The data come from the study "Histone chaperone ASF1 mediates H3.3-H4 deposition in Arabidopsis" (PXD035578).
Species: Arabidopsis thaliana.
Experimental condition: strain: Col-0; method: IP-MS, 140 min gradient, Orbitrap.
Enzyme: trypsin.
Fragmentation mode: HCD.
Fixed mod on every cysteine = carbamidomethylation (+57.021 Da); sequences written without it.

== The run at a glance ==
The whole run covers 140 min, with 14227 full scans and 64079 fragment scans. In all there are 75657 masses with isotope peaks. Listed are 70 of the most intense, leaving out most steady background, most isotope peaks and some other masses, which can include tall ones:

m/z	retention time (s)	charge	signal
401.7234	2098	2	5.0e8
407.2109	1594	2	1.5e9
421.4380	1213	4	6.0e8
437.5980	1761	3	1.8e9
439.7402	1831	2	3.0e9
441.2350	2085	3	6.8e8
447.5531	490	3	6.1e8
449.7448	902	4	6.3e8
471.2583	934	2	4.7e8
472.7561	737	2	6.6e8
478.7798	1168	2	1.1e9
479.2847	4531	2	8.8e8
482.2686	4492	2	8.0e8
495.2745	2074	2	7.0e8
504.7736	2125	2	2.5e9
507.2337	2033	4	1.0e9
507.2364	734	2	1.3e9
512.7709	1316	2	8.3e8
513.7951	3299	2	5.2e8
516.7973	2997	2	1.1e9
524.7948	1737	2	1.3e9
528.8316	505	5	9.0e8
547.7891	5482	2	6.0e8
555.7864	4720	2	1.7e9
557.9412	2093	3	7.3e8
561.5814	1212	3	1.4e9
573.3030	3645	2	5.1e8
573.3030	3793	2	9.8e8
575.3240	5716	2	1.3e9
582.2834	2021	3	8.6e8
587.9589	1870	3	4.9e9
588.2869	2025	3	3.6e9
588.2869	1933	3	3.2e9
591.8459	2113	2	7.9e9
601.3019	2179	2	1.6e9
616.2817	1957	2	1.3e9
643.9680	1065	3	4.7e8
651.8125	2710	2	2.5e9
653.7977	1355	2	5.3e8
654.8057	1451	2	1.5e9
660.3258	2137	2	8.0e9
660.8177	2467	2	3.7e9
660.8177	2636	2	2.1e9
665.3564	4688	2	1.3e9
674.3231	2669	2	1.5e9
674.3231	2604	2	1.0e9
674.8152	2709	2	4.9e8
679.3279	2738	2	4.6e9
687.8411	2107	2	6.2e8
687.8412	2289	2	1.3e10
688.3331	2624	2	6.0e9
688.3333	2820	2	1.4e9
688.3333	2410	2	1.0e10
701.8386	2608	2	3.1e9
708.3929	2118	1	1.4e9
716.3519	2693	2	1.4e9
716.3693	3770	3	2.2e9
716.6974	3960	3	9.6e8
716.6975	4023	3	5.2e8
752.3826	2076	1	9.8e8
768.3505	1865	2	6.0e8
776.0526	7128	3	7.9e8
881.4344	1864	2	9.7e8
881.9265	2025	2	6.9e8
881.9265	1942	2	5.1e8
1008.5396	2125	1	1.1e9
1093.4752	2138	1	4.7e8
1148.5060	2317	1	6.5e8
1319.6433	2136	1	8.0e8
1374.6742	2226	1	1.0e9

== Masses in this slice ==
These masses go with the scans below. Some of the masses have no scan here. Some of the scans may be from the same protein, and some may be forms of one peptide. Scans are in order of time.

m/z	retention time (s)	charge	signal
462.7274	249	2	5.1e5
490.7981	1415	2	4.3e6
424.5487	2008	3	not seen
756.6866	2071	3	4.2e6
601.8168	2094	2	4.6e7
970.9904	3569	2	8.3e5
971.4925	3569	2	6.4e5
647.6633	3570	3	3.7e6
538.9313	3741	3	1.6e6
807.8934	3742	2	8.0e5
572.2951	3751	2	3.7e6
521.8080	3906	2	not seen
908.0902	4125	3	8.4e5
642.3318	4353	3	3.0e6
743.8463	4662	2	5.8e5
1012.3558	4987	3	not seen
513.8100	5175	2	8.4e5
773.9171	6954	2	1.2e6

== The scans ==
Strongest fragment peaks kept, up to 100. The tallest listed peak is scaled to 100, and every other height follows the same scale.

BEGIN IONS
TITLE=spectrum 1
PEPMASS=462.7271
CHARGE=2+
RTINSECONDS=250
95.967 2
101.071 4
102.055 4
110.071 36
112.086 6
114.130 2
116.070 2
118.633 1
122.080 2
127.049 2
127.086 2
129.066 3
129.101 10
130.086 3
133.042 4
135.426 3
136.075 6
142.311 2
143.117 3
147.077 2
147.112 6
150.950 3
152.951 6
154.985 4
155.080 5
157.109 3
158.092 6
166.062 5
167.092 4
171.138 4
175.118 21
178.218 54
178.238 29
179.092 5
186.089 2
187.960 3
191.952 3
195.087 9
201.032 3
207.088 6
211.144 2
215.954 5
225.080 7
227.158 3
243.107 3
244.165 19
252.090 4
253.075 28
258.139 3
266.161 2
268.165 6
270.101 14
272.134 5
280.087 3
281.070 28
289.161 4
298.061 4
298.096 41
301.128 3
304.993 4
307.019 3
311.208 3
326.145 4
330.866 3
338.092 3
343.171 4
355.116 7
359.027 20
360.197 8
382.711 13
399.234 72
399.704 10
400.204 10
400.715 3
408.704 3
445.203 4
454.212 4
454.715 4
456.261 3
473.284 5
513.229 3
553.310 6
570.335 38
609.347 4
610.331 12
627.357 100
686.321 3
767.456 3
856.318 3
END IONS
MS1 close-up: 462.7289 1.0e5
Peak annotations:
* 175.118 = y1 +R
* 289.161 = y2 +N
* 360.197 = y3 +A
* 473.284 = y4 +L
* 570.335 = y5 +P
* 627.357 = y6 +G
* 382.711 = y7++ +H
* 298.096 = b2 +CH
* 355.116 = b3 +G
* 157.109 = y1-H2O
* 158.092 = y1-NH3
* 272.134 = y2-NH3
* 343.171 = y3-NH3
* 553.310 = y5-NH3
* 610.331 = y6-NH3
* 280.087 = b2-H2O
* 133.042 = a1
* 270.101 = a2
* 454.212 = precursor-NH3++
* 127.086 = GP-CO internal
* 155.080 = GP internal
* 167.092 = HG-CO internal
* 195.087 = HG internal
* 211.144 = PL internal
* 268.165 = GPL internal
* 110.071 = imm H
* 112.086 = imm R-NH3
* 454.715 = precursor-NH3++ iso1
Plausible peptides:
  CHGPLANR, probability 0.99

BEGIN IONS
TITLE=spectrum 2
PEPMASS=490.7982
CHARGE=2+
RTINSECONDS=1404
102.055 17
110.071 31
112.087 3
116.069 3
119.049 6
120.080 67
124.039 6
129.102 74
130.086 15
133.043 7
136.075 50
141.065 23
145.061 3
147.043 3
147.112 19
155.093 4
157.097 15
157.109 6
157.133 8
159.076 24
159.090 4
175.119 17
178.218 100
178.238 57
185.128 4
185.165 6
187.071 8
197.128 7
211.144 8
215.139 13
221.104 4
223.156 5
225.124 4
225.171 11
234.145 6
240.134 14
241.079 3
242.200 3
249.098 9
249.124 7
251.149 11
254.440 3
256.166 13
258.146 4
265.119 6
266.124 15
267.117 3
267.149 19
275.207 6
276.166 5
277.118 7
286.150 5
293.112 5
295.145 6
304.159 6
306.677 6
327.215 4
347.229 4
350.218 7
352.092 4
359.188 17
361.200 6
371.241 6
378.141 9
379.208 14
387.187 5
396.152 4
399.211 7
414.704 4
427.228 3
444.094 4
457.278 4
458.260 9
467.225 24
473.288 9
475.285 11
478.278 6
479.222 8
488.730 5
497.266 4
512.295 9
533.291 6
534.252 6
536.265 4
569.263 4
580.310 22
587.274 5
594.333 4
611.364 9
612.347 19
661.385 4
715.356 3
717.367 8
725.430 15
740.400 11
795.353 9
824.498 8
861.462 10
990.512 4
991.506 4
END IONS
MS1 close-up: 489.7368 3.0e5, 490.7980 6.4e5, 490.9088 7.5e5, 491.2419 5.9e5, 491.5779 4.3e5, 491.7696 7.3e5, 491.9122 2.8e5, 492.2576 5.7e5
Peak annotations:
* 147.112 = y1 +K
* 234.145 = y2 +S
* 347.229 = y3 +L
* 475.285 = y4 +Q
* 612.347 = y5 +H
* 306.677 = y5++
* 725.430 = y6 +L
* 824.498 = y7 +V
* 157.097 = b2 +GV
* 256.166 = b3 +V
* 130.086 = y1-NH3
* 457.278 = y4-H2O
* 458.260 = y4-NH3
* 594.333 = y5-H2O
* 129.102 = a2
* 350.218 = VLH internal
* 379.208 = LHQ internal
* 478.278 = VLHQ internal
* 110.071 = imm H
Plausible peptides:
  GVVLHQLSK, probability 0.99
Likely co-fragmented peptide: ELEVIHSR (2+), giving y1 175.119, y3 399.211, y4 512.295, y5 611.364, y6 740.400

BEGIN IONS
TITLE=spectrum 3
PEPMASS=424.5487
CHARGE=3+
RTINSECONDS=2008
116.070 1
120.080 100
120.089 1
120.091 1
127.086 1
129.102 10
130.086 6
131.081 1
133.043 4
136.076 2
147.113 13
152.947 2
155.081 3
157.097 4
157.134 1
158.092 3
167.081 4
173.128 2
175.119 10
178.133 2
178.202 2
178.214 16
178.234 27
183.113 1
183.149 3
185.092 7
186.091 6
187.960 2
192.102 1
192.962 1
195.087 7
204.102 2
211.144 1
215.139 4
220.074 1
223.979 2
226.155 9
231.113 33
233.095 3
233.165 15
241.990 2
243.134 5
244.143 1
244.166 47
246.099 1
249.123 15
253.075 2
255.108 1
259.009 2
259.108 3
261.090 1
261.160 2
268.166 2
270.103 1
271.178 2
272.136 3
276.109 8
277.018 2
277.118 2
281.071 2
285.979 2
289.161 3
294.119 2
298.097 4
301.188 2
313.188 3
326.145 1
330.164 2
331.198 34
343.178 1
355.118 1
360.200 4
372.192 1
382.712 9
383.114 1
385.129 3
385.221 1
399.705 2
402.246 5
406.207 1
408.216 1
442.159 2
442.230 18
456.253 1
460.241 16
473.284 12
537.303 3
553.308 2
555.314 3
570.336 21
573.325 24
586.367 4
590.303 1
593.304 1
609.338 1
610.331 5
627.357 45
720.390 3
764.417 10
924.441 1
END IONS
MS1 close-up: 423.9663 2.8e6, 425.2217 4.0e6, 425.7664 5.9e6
Compared with scan 1, this peptide measures about 347.18 Da heavier. The peaks in common include scan 1's y1, y2, y3, y4, y5, y6 and y7++.
Peak annotations:
* 175.119 = y1 +R
* 289.161 = y2 +N
* 360.200 = y3 +A
* 473.284 = y4 +L
* 570.336 = y5 +P
* 627.357 = y6 +G
* 764.417 = y7 +H
* 382.712 = y7++
* 924.441 = y8 +C
* 261.160 = b2 +FL
* 158.092 = y1-NH3
* 272.136 = y2-NH3
* 456.253 = y4-NH3
* 553.308 = y5-NH3
* 610.331 = y6-NH3
* 233.165 = a2
* 268.166 = GPL internal
* 355.118 = CHG internal
* 385.129 = SCH internal
* 120.080 = imm F
* 133.043 = imm C(cam)
Plausible peptides:
  FLSCHGPLANR, probability 0.99

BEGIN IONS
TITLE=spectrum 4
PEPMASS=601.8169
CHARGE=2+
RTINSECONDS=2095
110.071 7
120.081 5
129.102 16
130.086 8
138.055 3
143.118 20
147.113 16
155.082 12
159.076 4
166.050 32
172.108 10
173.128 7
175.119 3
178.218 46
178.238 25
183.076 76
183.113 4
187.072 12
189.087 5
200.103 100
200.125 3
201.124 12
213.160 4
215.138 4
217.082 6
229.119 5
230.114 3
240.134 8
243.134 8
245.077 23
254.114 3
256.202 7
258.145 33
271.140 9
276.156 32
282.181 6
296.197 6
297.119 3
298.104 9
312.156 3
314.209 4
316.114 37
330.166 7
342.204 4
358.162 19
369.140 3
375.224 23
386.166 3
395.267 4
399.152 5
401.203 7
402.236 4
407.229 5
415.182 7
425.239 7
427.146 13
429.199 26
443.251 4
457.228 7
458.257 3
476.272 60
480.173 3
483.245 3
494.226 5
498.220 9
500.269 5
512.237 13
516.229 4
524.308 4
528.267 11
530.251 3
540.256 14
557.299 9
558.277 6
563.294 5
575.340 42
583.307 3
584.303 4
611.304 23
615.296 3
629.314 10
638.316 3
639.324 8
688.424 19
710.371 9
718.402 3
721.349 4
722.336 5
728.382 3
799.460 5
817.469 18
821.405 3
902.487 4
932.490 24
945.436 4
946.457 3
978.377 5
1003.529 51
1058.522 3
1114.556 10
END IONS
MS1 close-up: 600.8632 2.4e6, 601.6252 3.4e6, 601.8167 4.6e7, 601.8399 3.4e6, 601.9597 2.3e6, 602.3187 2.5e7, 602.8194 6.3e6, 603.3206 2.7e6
Peak annotations:
* 147.113 = y1 +K
* 276.156 = y2 +E
* 375.224 = y3 +V
* 476.272 = y4 +T
* 575.340 = y5 +V
* 688.424 = y6 +I
* 817.469 = y7 +E
* 932.490 = y8 +D
* 1003.529 = y9 +A
* 200.103 = b2 +AQ
* 271.140 = b3 +A
* 386.166 = b4 +D
* 129.102 = y1-H2O
* 130.086 = y1-NH3
* 258.145 = y2-H2O
* 458.257 = y4-H2O
* 799.460 = y7-H2O
* 1114.556 = y10-NH3
* 183.076 = b2-NH3
* 254.114 = b3-NH3
* 369.140 = b4-NH3
* 172.108 = a2
* 159.076 = AD-CO internal
* 173.128 = VT-CO internal
* 183.113 = VT-H2O internal
* 187.072 = AD internal
* 201.124 = VT internal
* 213.160 = IV internal
* 215.138 = EI-CO internal
* 217.082 = DE-CO internal
* 229.119 = VE internal
* 243.134 = EI internal
* 245.077 = DE internal
* 296.197 = IVT-H2O internal
* 298.104 = ADE-H2O internal
* 312.156 = TVE-H2O internal
* 314.209 = IVT internal
* 316.114 = ADE internal
* 330.166 = TVE internal
* 342.204 = EIV internal
* 358.162 = DEI internal
* 429.199 = ADEI internal
* 443.251 = EIVT internal
* 457.228 = DEIV internal
Plausible peptides:
  AQADEIVTVEK, probability 0.99

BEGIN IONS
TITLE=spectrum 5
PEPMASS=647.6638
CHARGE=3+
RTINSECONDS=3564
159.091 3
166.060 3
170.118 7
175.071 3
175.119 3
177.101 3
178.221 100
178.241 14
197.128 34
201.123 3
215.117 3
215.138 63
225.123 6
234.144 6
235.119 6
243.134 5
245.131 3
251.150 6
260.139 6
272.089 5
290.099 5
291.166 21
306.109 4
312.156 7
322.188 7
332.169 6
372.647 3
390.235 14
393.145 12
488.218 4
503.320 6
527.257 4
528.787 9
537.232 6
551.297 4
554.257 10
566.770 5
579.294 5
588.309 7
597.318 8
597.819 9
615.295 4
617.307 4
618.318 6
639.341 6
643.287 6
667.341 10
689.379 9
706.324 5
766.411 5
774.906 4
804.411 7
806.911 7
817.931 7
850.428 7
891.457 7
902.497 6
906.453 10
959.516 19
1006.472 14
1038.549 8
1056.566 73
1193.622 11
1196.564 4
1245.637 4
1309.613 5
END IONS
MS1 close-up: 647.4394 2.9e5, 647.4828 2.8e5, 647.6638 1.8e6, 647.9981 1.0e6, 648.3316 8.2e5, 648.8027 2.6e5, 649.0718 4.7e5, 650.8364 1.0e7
Peak annotations:
* 234.144 = y2 +SK
* 291.166 = y3 +G
* 390.235 = y4 +V
* 503.320 = y5 +I
* 902.497 = y9
* 959.516 = y10 +G
* 1056.566 = y11 +P
* 528.787 = y11++
* 1193.622 = y12 +H
* 597.318 = y12++
* 689.379 = y14++ +AI
* 243.134 = b2 +EI
* 1038.549 = y11-H2O
* 588.309 = y12-H2O++
* 225.123 = b2-H2O
* 312.156 = b3-H2O
* 215.138 = a2
* 175.071 = SS internal
* 201.123 = IS internal
* 235.119 = HP internal
* 251.150 = IH internal
* 306.109 = SM(ox)A internal
* 322.188 = AIH internal
* 393.145 = SSM(ox)A internal
* 554.257 = PGGDNL internal
* 597.819 = y12++ iso1
Plausible peptides:
  EISSM(ox)AIHPGGDNLIVGSK, probability 0.99

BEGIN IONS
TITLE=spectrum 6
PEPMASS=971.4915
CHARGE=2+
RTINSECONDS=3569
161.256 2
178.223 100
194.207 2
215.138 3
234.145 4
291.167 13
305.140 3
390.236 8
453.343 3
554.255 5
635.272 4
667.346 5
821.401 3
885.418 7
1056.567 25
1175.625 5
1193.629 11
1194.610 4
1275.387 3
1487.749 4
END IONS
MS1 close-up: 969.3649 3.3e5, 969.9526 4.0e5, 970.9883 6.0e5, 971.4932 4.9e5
Peak annotations:
* 234.145 = y2 +SK
* 291.167 = y3 +G
* 390.236 = y4 +V
* 1056.567 = y11
* 1193.629 = y12 +H
* 635.272 = b6
* 885.418 = b8 +IH
* 1175.625 = y12-H2O
* 1487.749 = b15-CH4SO
* 215.138 = a2
* 554.255 = PGGDNL internal
Plausible peptides:
  EISSM(ox)AIHPGGDNLIVGSK via the M+1 peak, probability 0.90

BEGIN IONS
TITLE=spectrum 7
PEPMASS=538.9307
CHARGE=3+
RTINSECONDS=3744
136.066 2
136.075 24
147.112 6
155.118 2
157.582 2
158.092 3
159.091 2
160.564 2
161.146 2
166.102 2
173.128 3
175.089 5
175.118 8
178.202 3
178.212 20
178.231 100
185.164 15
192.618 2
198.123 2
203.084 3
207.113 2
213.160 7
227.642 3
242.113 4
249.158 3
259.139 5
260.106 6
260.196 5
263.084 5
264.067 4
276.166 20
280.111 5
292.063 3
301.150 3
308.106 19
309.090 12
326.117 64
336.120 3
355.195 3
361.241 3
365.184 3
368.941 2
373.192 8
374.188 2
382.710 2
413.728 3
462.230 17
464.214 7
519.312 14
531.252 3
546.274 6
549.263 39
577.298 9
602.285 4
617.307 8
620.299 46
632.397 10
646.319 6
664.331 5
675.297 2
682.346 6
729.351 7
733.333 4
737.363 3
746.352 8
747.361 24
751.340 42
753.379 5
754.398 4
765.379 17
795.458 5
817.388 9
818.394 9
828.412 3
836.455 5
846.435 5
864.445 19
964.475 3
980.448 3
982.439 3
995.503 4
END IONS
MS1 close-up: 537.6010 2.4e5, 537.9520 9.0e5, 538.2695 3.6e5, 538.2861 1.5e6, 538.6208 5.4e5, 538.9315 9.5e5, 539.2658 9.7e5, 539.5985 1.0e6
Peak annotations:
* 175.118 = y1 +R
* 276.166 = y2 +T
* 462.230 = y4 +GE
* 549.263 = y5 +S
* 620.299 = y6 +A
* 751.340 = y7 +M
* 301.150 = b3 +KGD
* 464.214 = b4 +Y
* 577.298 = b5 +L
* 664.331 = b6 +S
* 765.379 = b7 +T
* 864.445 = b8 +V
* 158.092 = y1-NH3
* 259.139 = y2-NH3
* 531.252 = y5-H2O
* 602.285 = y6-H2O
* 733.333 = y7-H2O
* 646.319 = b6-H2O
* 747.361 = b7-H2O
* 374.188 = b7-H2O++
* 846.435 = b8-H2O
* 836.455 = a8
* 175.089 = MA-CO internal
* 203.084 = MA internal
* 336.120 = GDY internal
* 136.075 = imm Y
Plausible peptides:
  KGDYLSTVMASGETR, probability 0.99
Likely co-fragmented peptide: M(ox)REIAEAYLGTTIK (3+), giving y1 147.112, y2 260.196, y5 519.312, b4 546.274, b5 617.307, y6 632.397, b6 746.352, y7 795.458, b7 817.388, b8 980.448

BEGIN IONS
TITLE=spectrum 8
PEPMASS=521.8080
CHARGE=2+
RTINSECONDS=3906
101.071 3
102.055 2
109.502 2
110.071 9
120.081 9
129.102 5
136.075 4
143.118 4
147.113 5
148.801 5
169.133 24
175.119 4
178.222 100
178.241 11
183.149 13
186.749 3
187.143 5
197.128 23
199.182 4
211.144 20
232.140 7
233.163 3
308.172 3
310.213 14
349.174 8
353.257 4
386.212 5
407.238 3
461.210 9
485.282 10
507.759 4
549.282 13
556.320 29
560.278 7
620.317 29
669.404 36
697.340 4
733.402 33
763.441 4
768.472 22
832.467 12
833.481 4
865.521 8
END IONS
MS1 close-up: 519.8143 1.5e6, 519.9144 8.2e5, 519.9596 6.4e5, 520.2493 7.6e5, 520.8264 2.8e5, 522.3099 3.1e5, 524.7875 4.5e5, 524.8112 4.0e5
Peak annotations:
* 175.119 = y1 +R
* 232.140 = y2 +G
* 549.282 = y5 +VAM(ox)
* 620.317 = y6 +A
* 733.402 = y7 +L
* 832.467 = y8 +V
* 211.144 = b2 +LP
* 310.213 = b3 +V
* 386.212 = y4-CH4SO
* 485.282 = y5-CH4SO
* 556.320 = y6-CH4SO
* 669.404 = y7-CH4SO
* 768.472 = y8-CH4SO
* 865.521 = y9-CH4SO
* 183.149 = a2
Plausible peptides:
  LPVLAVAM(ox)GR, probability 0.99

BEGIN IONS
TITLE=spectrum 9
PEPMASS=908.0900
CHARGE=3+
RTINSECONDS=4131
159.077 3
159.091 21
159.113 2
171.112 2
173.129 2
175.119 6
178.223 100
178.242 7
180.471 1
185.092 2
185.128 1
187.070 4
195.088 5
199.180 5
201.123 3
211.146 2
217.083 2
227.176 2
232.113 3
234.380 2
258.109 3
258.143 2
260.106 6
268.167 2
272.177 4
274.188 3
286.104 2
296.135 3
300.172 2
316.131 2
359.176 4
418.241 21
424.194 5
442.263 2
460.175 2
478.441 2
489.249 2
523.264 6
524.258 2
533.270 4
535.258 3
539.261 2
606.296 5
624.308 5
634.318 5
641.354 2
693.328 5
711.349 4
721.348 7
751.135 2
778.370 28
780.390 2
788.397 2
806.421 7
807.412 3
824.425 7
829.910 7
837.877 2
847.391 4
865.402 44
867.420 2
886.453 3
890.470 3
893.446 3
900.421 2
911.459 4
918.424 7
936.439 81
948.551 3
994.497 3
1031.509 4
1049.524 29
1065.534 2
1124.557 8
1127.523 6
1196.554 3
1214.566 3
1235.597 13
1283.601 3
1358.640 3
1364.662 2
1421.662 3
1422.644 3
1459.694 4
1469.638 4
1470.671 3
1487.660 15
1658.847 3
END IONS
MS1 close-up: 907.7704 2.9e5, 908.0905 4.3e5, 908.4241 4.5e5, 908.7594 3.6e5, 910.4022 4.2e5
Peak annotations:
* 175.119 = y1 +R
* 274.188 = y2 +V
* 418.241 = y4 +GS
* 533.270 = y5 +D
* 634.318 = y6 +T
* 721.348 = y7 +S
* 778.370 = y8 +G
* 865.402 = y9 +S
* 936.439 = y10 +A
* 1049.524 = y11 +I
* 1235.597 = y12 +W
* 1421.662 = y14 +GE
* 195.088 = b2 +GH
* 296.135 = b3 +T
* 424.194 = b5 +GA
* 523.264 = b6 +V
* 624.308 = b7 +T
* 711.349 = b8 +S
* 824.425 = b9 +I
* 911.459 = b10 +S
* 1127.523 = b12 +TD
* 1214.566 = b13 +S
* 1487.660 = b16 +SGE
* 847.391 = y9-H2O
* 918.424 = y10-H2O
* 1031.509 = y11-H2O
* 606.296 = b7-H2O
* 693.328 = b8-H2O
* 806.421 = b9-H2O
* 893.446 = b10-H2O
* 994.497 = b11-H2O
* 1196.554 = b13-H2O
* 1283.601 = b14-H2O
* 1469.638 = b16-H2O
* 159.077 = TG internal
* 171.112 = AV internal
* 173.129 = VT-CO internal
* 185.128 = IA internal
* 187.070 = GE internal
* 201.123 = VT internal
* 217.083 = TD internal
* 272.177 = WI-CO internal
* 300.172 = WI internal
* 316.131 = EW internal
* 159.091 = imm W
Plausible peptides:
  GHTGAVTSISTDSSGEWIASGSTDGSVR, probability 0.99

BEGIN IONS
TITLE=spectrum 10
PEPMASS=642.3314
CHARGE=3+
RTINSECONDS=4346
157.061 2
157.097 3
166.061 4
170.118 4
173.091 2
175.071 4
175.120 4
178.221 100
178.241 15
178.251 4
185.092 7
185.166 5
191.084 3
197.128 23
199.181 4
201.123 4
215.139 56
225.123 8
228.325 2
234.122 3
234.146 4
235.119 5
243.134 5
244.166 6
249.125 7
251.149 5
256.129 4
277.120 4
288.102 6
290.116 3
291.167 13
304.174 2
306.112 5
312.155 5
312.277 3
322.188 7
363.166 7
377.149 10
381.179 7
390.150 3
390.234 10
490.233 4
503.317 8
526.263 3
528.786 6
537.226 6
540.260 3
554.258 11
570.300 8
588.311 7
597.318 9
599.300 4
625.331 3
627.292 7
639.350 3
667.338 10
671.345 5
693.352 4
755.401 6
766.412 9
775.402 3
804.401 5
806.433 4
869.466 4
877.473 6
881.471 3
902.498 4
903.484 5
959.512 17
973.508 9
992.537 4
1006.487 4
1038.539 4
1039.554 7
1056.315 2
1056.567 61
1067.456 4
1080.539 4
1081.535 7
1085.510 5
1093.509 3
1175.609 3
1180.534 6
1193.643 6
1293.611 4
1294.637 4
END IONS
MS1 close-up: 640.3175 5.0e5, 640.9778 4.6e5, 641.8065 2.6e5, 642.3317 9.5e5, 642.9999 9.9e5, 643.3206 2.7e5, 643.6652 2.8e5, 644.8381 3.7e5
Relative to scan 5, this peptide measures about 16.00 Da lighter. The peaks in common include scan 5's y3, y4, y5, y9, y10, y11, y11++ and y12++.
Peak annotations:
* 234.146 = y2 +SK
* 291.167 = y3 +G
* 390.234 = y4 +V
* 503.317 = y5 +I
* 902.498 = y9
* 959.512 = y10 +G
* 1056.567 = y11 +P
* 528.786 = y11++
* 597.318 = y12++ +H
* 243.134 = b2 +EI
* 1039.554 = y11-NH3
* 1175.609 = y12-H2O
* 588.311 = y12-H2O++
* 225.123 = b2-H2O
* 312.155 = b3-H2O
* 215.139 = a2
* 288.102 = SSM-H2O internal
* 290.116 = SMA internal
* 306.112 = SSM internal
* 322.188 = AIH internal
* 377.149 = SSMA internal
* 554.258 = PGGDNL internal
Plausible peptides:
  EISSMAIHPGGDNLIVGSK, probability 0.99

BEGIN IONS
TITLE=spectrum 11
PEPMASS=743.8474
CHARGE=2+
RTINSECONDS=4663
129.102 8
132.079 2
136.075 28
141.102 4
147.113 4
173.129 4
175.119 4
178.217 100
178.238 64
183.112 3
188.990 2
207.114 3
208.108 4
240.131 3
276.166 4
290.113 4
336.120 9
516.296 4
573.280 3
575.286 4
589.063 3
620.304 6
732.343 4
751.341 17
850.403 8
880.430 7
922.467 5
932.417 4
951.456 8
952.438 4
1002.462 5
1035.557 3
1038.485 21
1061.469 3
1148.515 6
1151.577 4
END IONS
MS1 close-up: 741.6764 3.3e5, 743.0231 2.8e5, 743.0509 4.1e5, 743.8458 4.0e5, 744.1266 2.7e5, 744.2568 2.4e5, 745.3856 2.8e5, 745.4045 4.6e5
Relative to scan 7, the neutral mass is about 128.09 Da lighter. The peaks in common include scan 7's y1, y2, y6 and y7. Shifted by that mass: that scan's b4 to 336.120 (b3 here).
Peak annotations:
* 175.119 = y1 +R
* 276.166 = y2 +T
* 620.304 = y6
* 751.341 = y7 +M
* 850.403 = y8 +V
* 951.456 = y9 +T
* 1038.485 = y10 +S
* 1151.577 = y11 +L
* 336.120 = b3 +GDY
* 136.075 = imm Y
Plausible peptides:
  GDYLSTVMASGETR, probability 0.99

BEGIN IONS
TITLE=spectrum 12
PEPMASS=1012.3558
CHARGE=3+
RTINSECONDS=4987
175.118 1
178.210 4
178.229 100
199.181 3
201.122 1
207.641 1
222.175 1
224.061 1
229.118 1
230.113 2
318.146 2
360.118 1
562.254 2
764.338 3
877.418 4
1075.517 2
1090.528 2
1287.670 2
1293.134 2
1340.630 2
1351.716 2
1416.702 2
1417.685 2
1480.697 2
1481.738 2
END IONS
Peak annotations: nothing assigned
Plausible peptides: no reliable match

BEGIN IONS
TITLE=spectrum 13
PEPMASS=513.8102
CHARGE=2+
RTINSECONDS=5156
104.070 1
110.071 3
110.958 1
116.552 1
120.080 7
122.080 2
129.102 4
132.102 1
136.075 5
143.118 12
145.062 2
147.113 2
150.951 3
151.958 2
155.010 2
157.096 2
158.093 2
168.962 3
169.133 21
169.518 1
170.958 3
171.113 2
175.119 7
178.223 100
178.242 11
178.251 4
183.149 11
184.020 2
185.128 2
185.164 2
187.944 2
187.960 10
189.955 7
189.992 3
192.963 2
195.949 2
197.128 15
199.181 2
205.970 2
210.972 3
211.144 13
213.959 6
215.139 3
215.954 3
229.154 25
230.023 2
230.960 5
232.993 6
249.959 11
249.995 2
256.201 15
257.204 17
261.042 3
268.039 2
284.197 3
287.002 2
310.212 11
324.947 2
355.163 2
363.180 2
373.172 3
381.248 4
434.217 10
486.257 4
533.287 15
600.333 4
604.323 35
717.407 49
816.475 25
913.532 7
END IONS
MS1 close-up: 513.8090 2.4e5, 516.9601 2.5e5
Relative to scan 8, this peptide measures about 16.00 Da lighter. The peaks in common include that scan's b2, b3 and y1. Moved by the same mass: that scan's y5 to 533.287, y6 to 604.323, y7 to 717.407, y8 to 816.475.
Peak annotations:
* 175.119 = y1 +R
* 363.180 = y3 +MG
* 434.217 = y4 +A
* 533.287 = y5 +V
* 604.323 = y6 +A
* 717.407 = y7 +L
* 816.475 = y8 +V
* 913.532 = y9 +P
* 211.144 = b2 +LP
* 310.212 = b3 +V
* 158.093 = y1-NH3
* 183.149 = a2
* 284.197 = VLA internal
* 381.248 = PVLA internal
Plausible peptides:
  LPVLAVAMGR, probability 0.99

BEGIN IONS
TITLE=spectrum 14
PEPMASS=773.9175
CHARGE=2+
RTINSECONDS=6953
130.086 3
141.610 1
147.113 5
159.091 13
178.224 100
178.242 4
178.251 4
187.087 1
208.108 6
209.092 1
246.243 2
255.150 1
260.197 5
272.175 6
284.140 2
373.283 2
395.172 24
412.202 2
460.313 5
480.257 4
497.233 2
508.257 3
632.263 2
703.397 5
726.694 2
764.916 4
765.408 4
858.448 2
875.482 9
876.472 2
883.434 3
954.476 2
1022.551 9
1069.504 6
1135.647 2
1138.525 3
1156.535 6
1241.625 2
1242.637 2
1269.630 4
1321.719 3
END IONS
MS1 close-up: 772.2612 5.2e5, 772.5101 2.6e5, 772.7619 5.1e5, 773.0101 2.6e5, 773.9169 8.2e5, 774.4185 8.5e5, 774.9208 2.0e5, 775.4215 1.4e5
Peak annotations:
* 147.113 = y1 +K
* 260.197 = y2 +I
* 373.283 = y3 +I
* 460.313 = y4 +S
* 703.397 = y7 +GAD
* 875.482 = y9 +TA
* 1022.551 = y10 +F
* 1135.647 = y11 +L
* 1321.719 = y12 +W
* 412.202 = b3 +QPW
* 130.086 = y1-NH3
* 858.448 = y9-NH3
* 208.108 = b2-H2O
* 209.092 = b2-NH3
* 395.172 = b3-NH3
* 508.257 = b4-NH3
* 883.434 = b8-H2O
* 954.476 = b9-H2O
* 1069.504 = b10-H2O
* 1156.535 = b11-H2O
* 1269.630 = b12-H2O
* 764.916 = precursor-H2O++
* 765.408 = precursor-NH3++
* 284.140 = PW internal
* 159.091 = imm W
Plausible peptides:
  QPWLFTAGADSIIK, probability 0.99

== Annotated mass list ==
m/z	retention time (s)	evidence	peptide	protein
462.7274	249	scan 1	CHGPLANR	RPL10A (or a close relative)
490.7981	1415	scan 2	GVVLHQLSK	BOP1
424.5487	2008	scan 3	FLSCHGPLANR	RPL10A (or a close relative)
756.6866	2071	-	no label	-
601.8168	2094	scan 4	AQADEIVTVEK	RPS20
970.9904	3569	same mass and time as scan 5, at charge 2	EISSM(ox)AIHPGGDNLIVGSK	BOP1
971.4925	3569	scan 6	EISSM(ox)AIHPGGDNLIVGSK via the M+1 peak	BOP1
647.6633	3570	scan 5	EISSM(ox)AIHPGGDNLIVGSK	BOP1
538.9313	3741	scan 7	KGDYLSTVMASGETR	BOP1
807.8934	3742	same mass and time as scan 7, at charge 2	KGDYLSTVMASGETR	BOP1
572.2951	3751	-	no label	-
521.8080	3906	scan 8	LPVLAVAM(ox)GR	BOP1
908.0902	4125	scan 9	GHTGAVTSISTDSSGEWIASGSTDGSVR	BOP1
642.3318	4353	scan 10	EISSMAIHPGGDNLIVGSK	BOP1
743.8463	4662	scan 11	GDYLSTVMASGETR	BOP1
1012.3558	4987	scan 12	no label	-
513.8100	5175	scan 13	LPVLAVAMGR	BOP1
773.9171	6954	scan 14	QPWLFTAGADSIIK	BOP1

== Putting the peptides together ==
- Scans 1 and 3: 2 peptides of Large ribosomal subunit protein uL16z (RPL10A, Q93VT9). These scans cover residues 199-209 of its 220 residues. Each could also come from a close relative.
- Scans 2, 5, 6, 7, 8, 9, 10, 11, 13 and 14: 7 peptides of Ribosome biogenesis protein BOP1 homolog (BOP1, F4IH25). These scans cover residues 421-448, 478-487, 552-575, 630-648 and 736-749 of its 753 residues.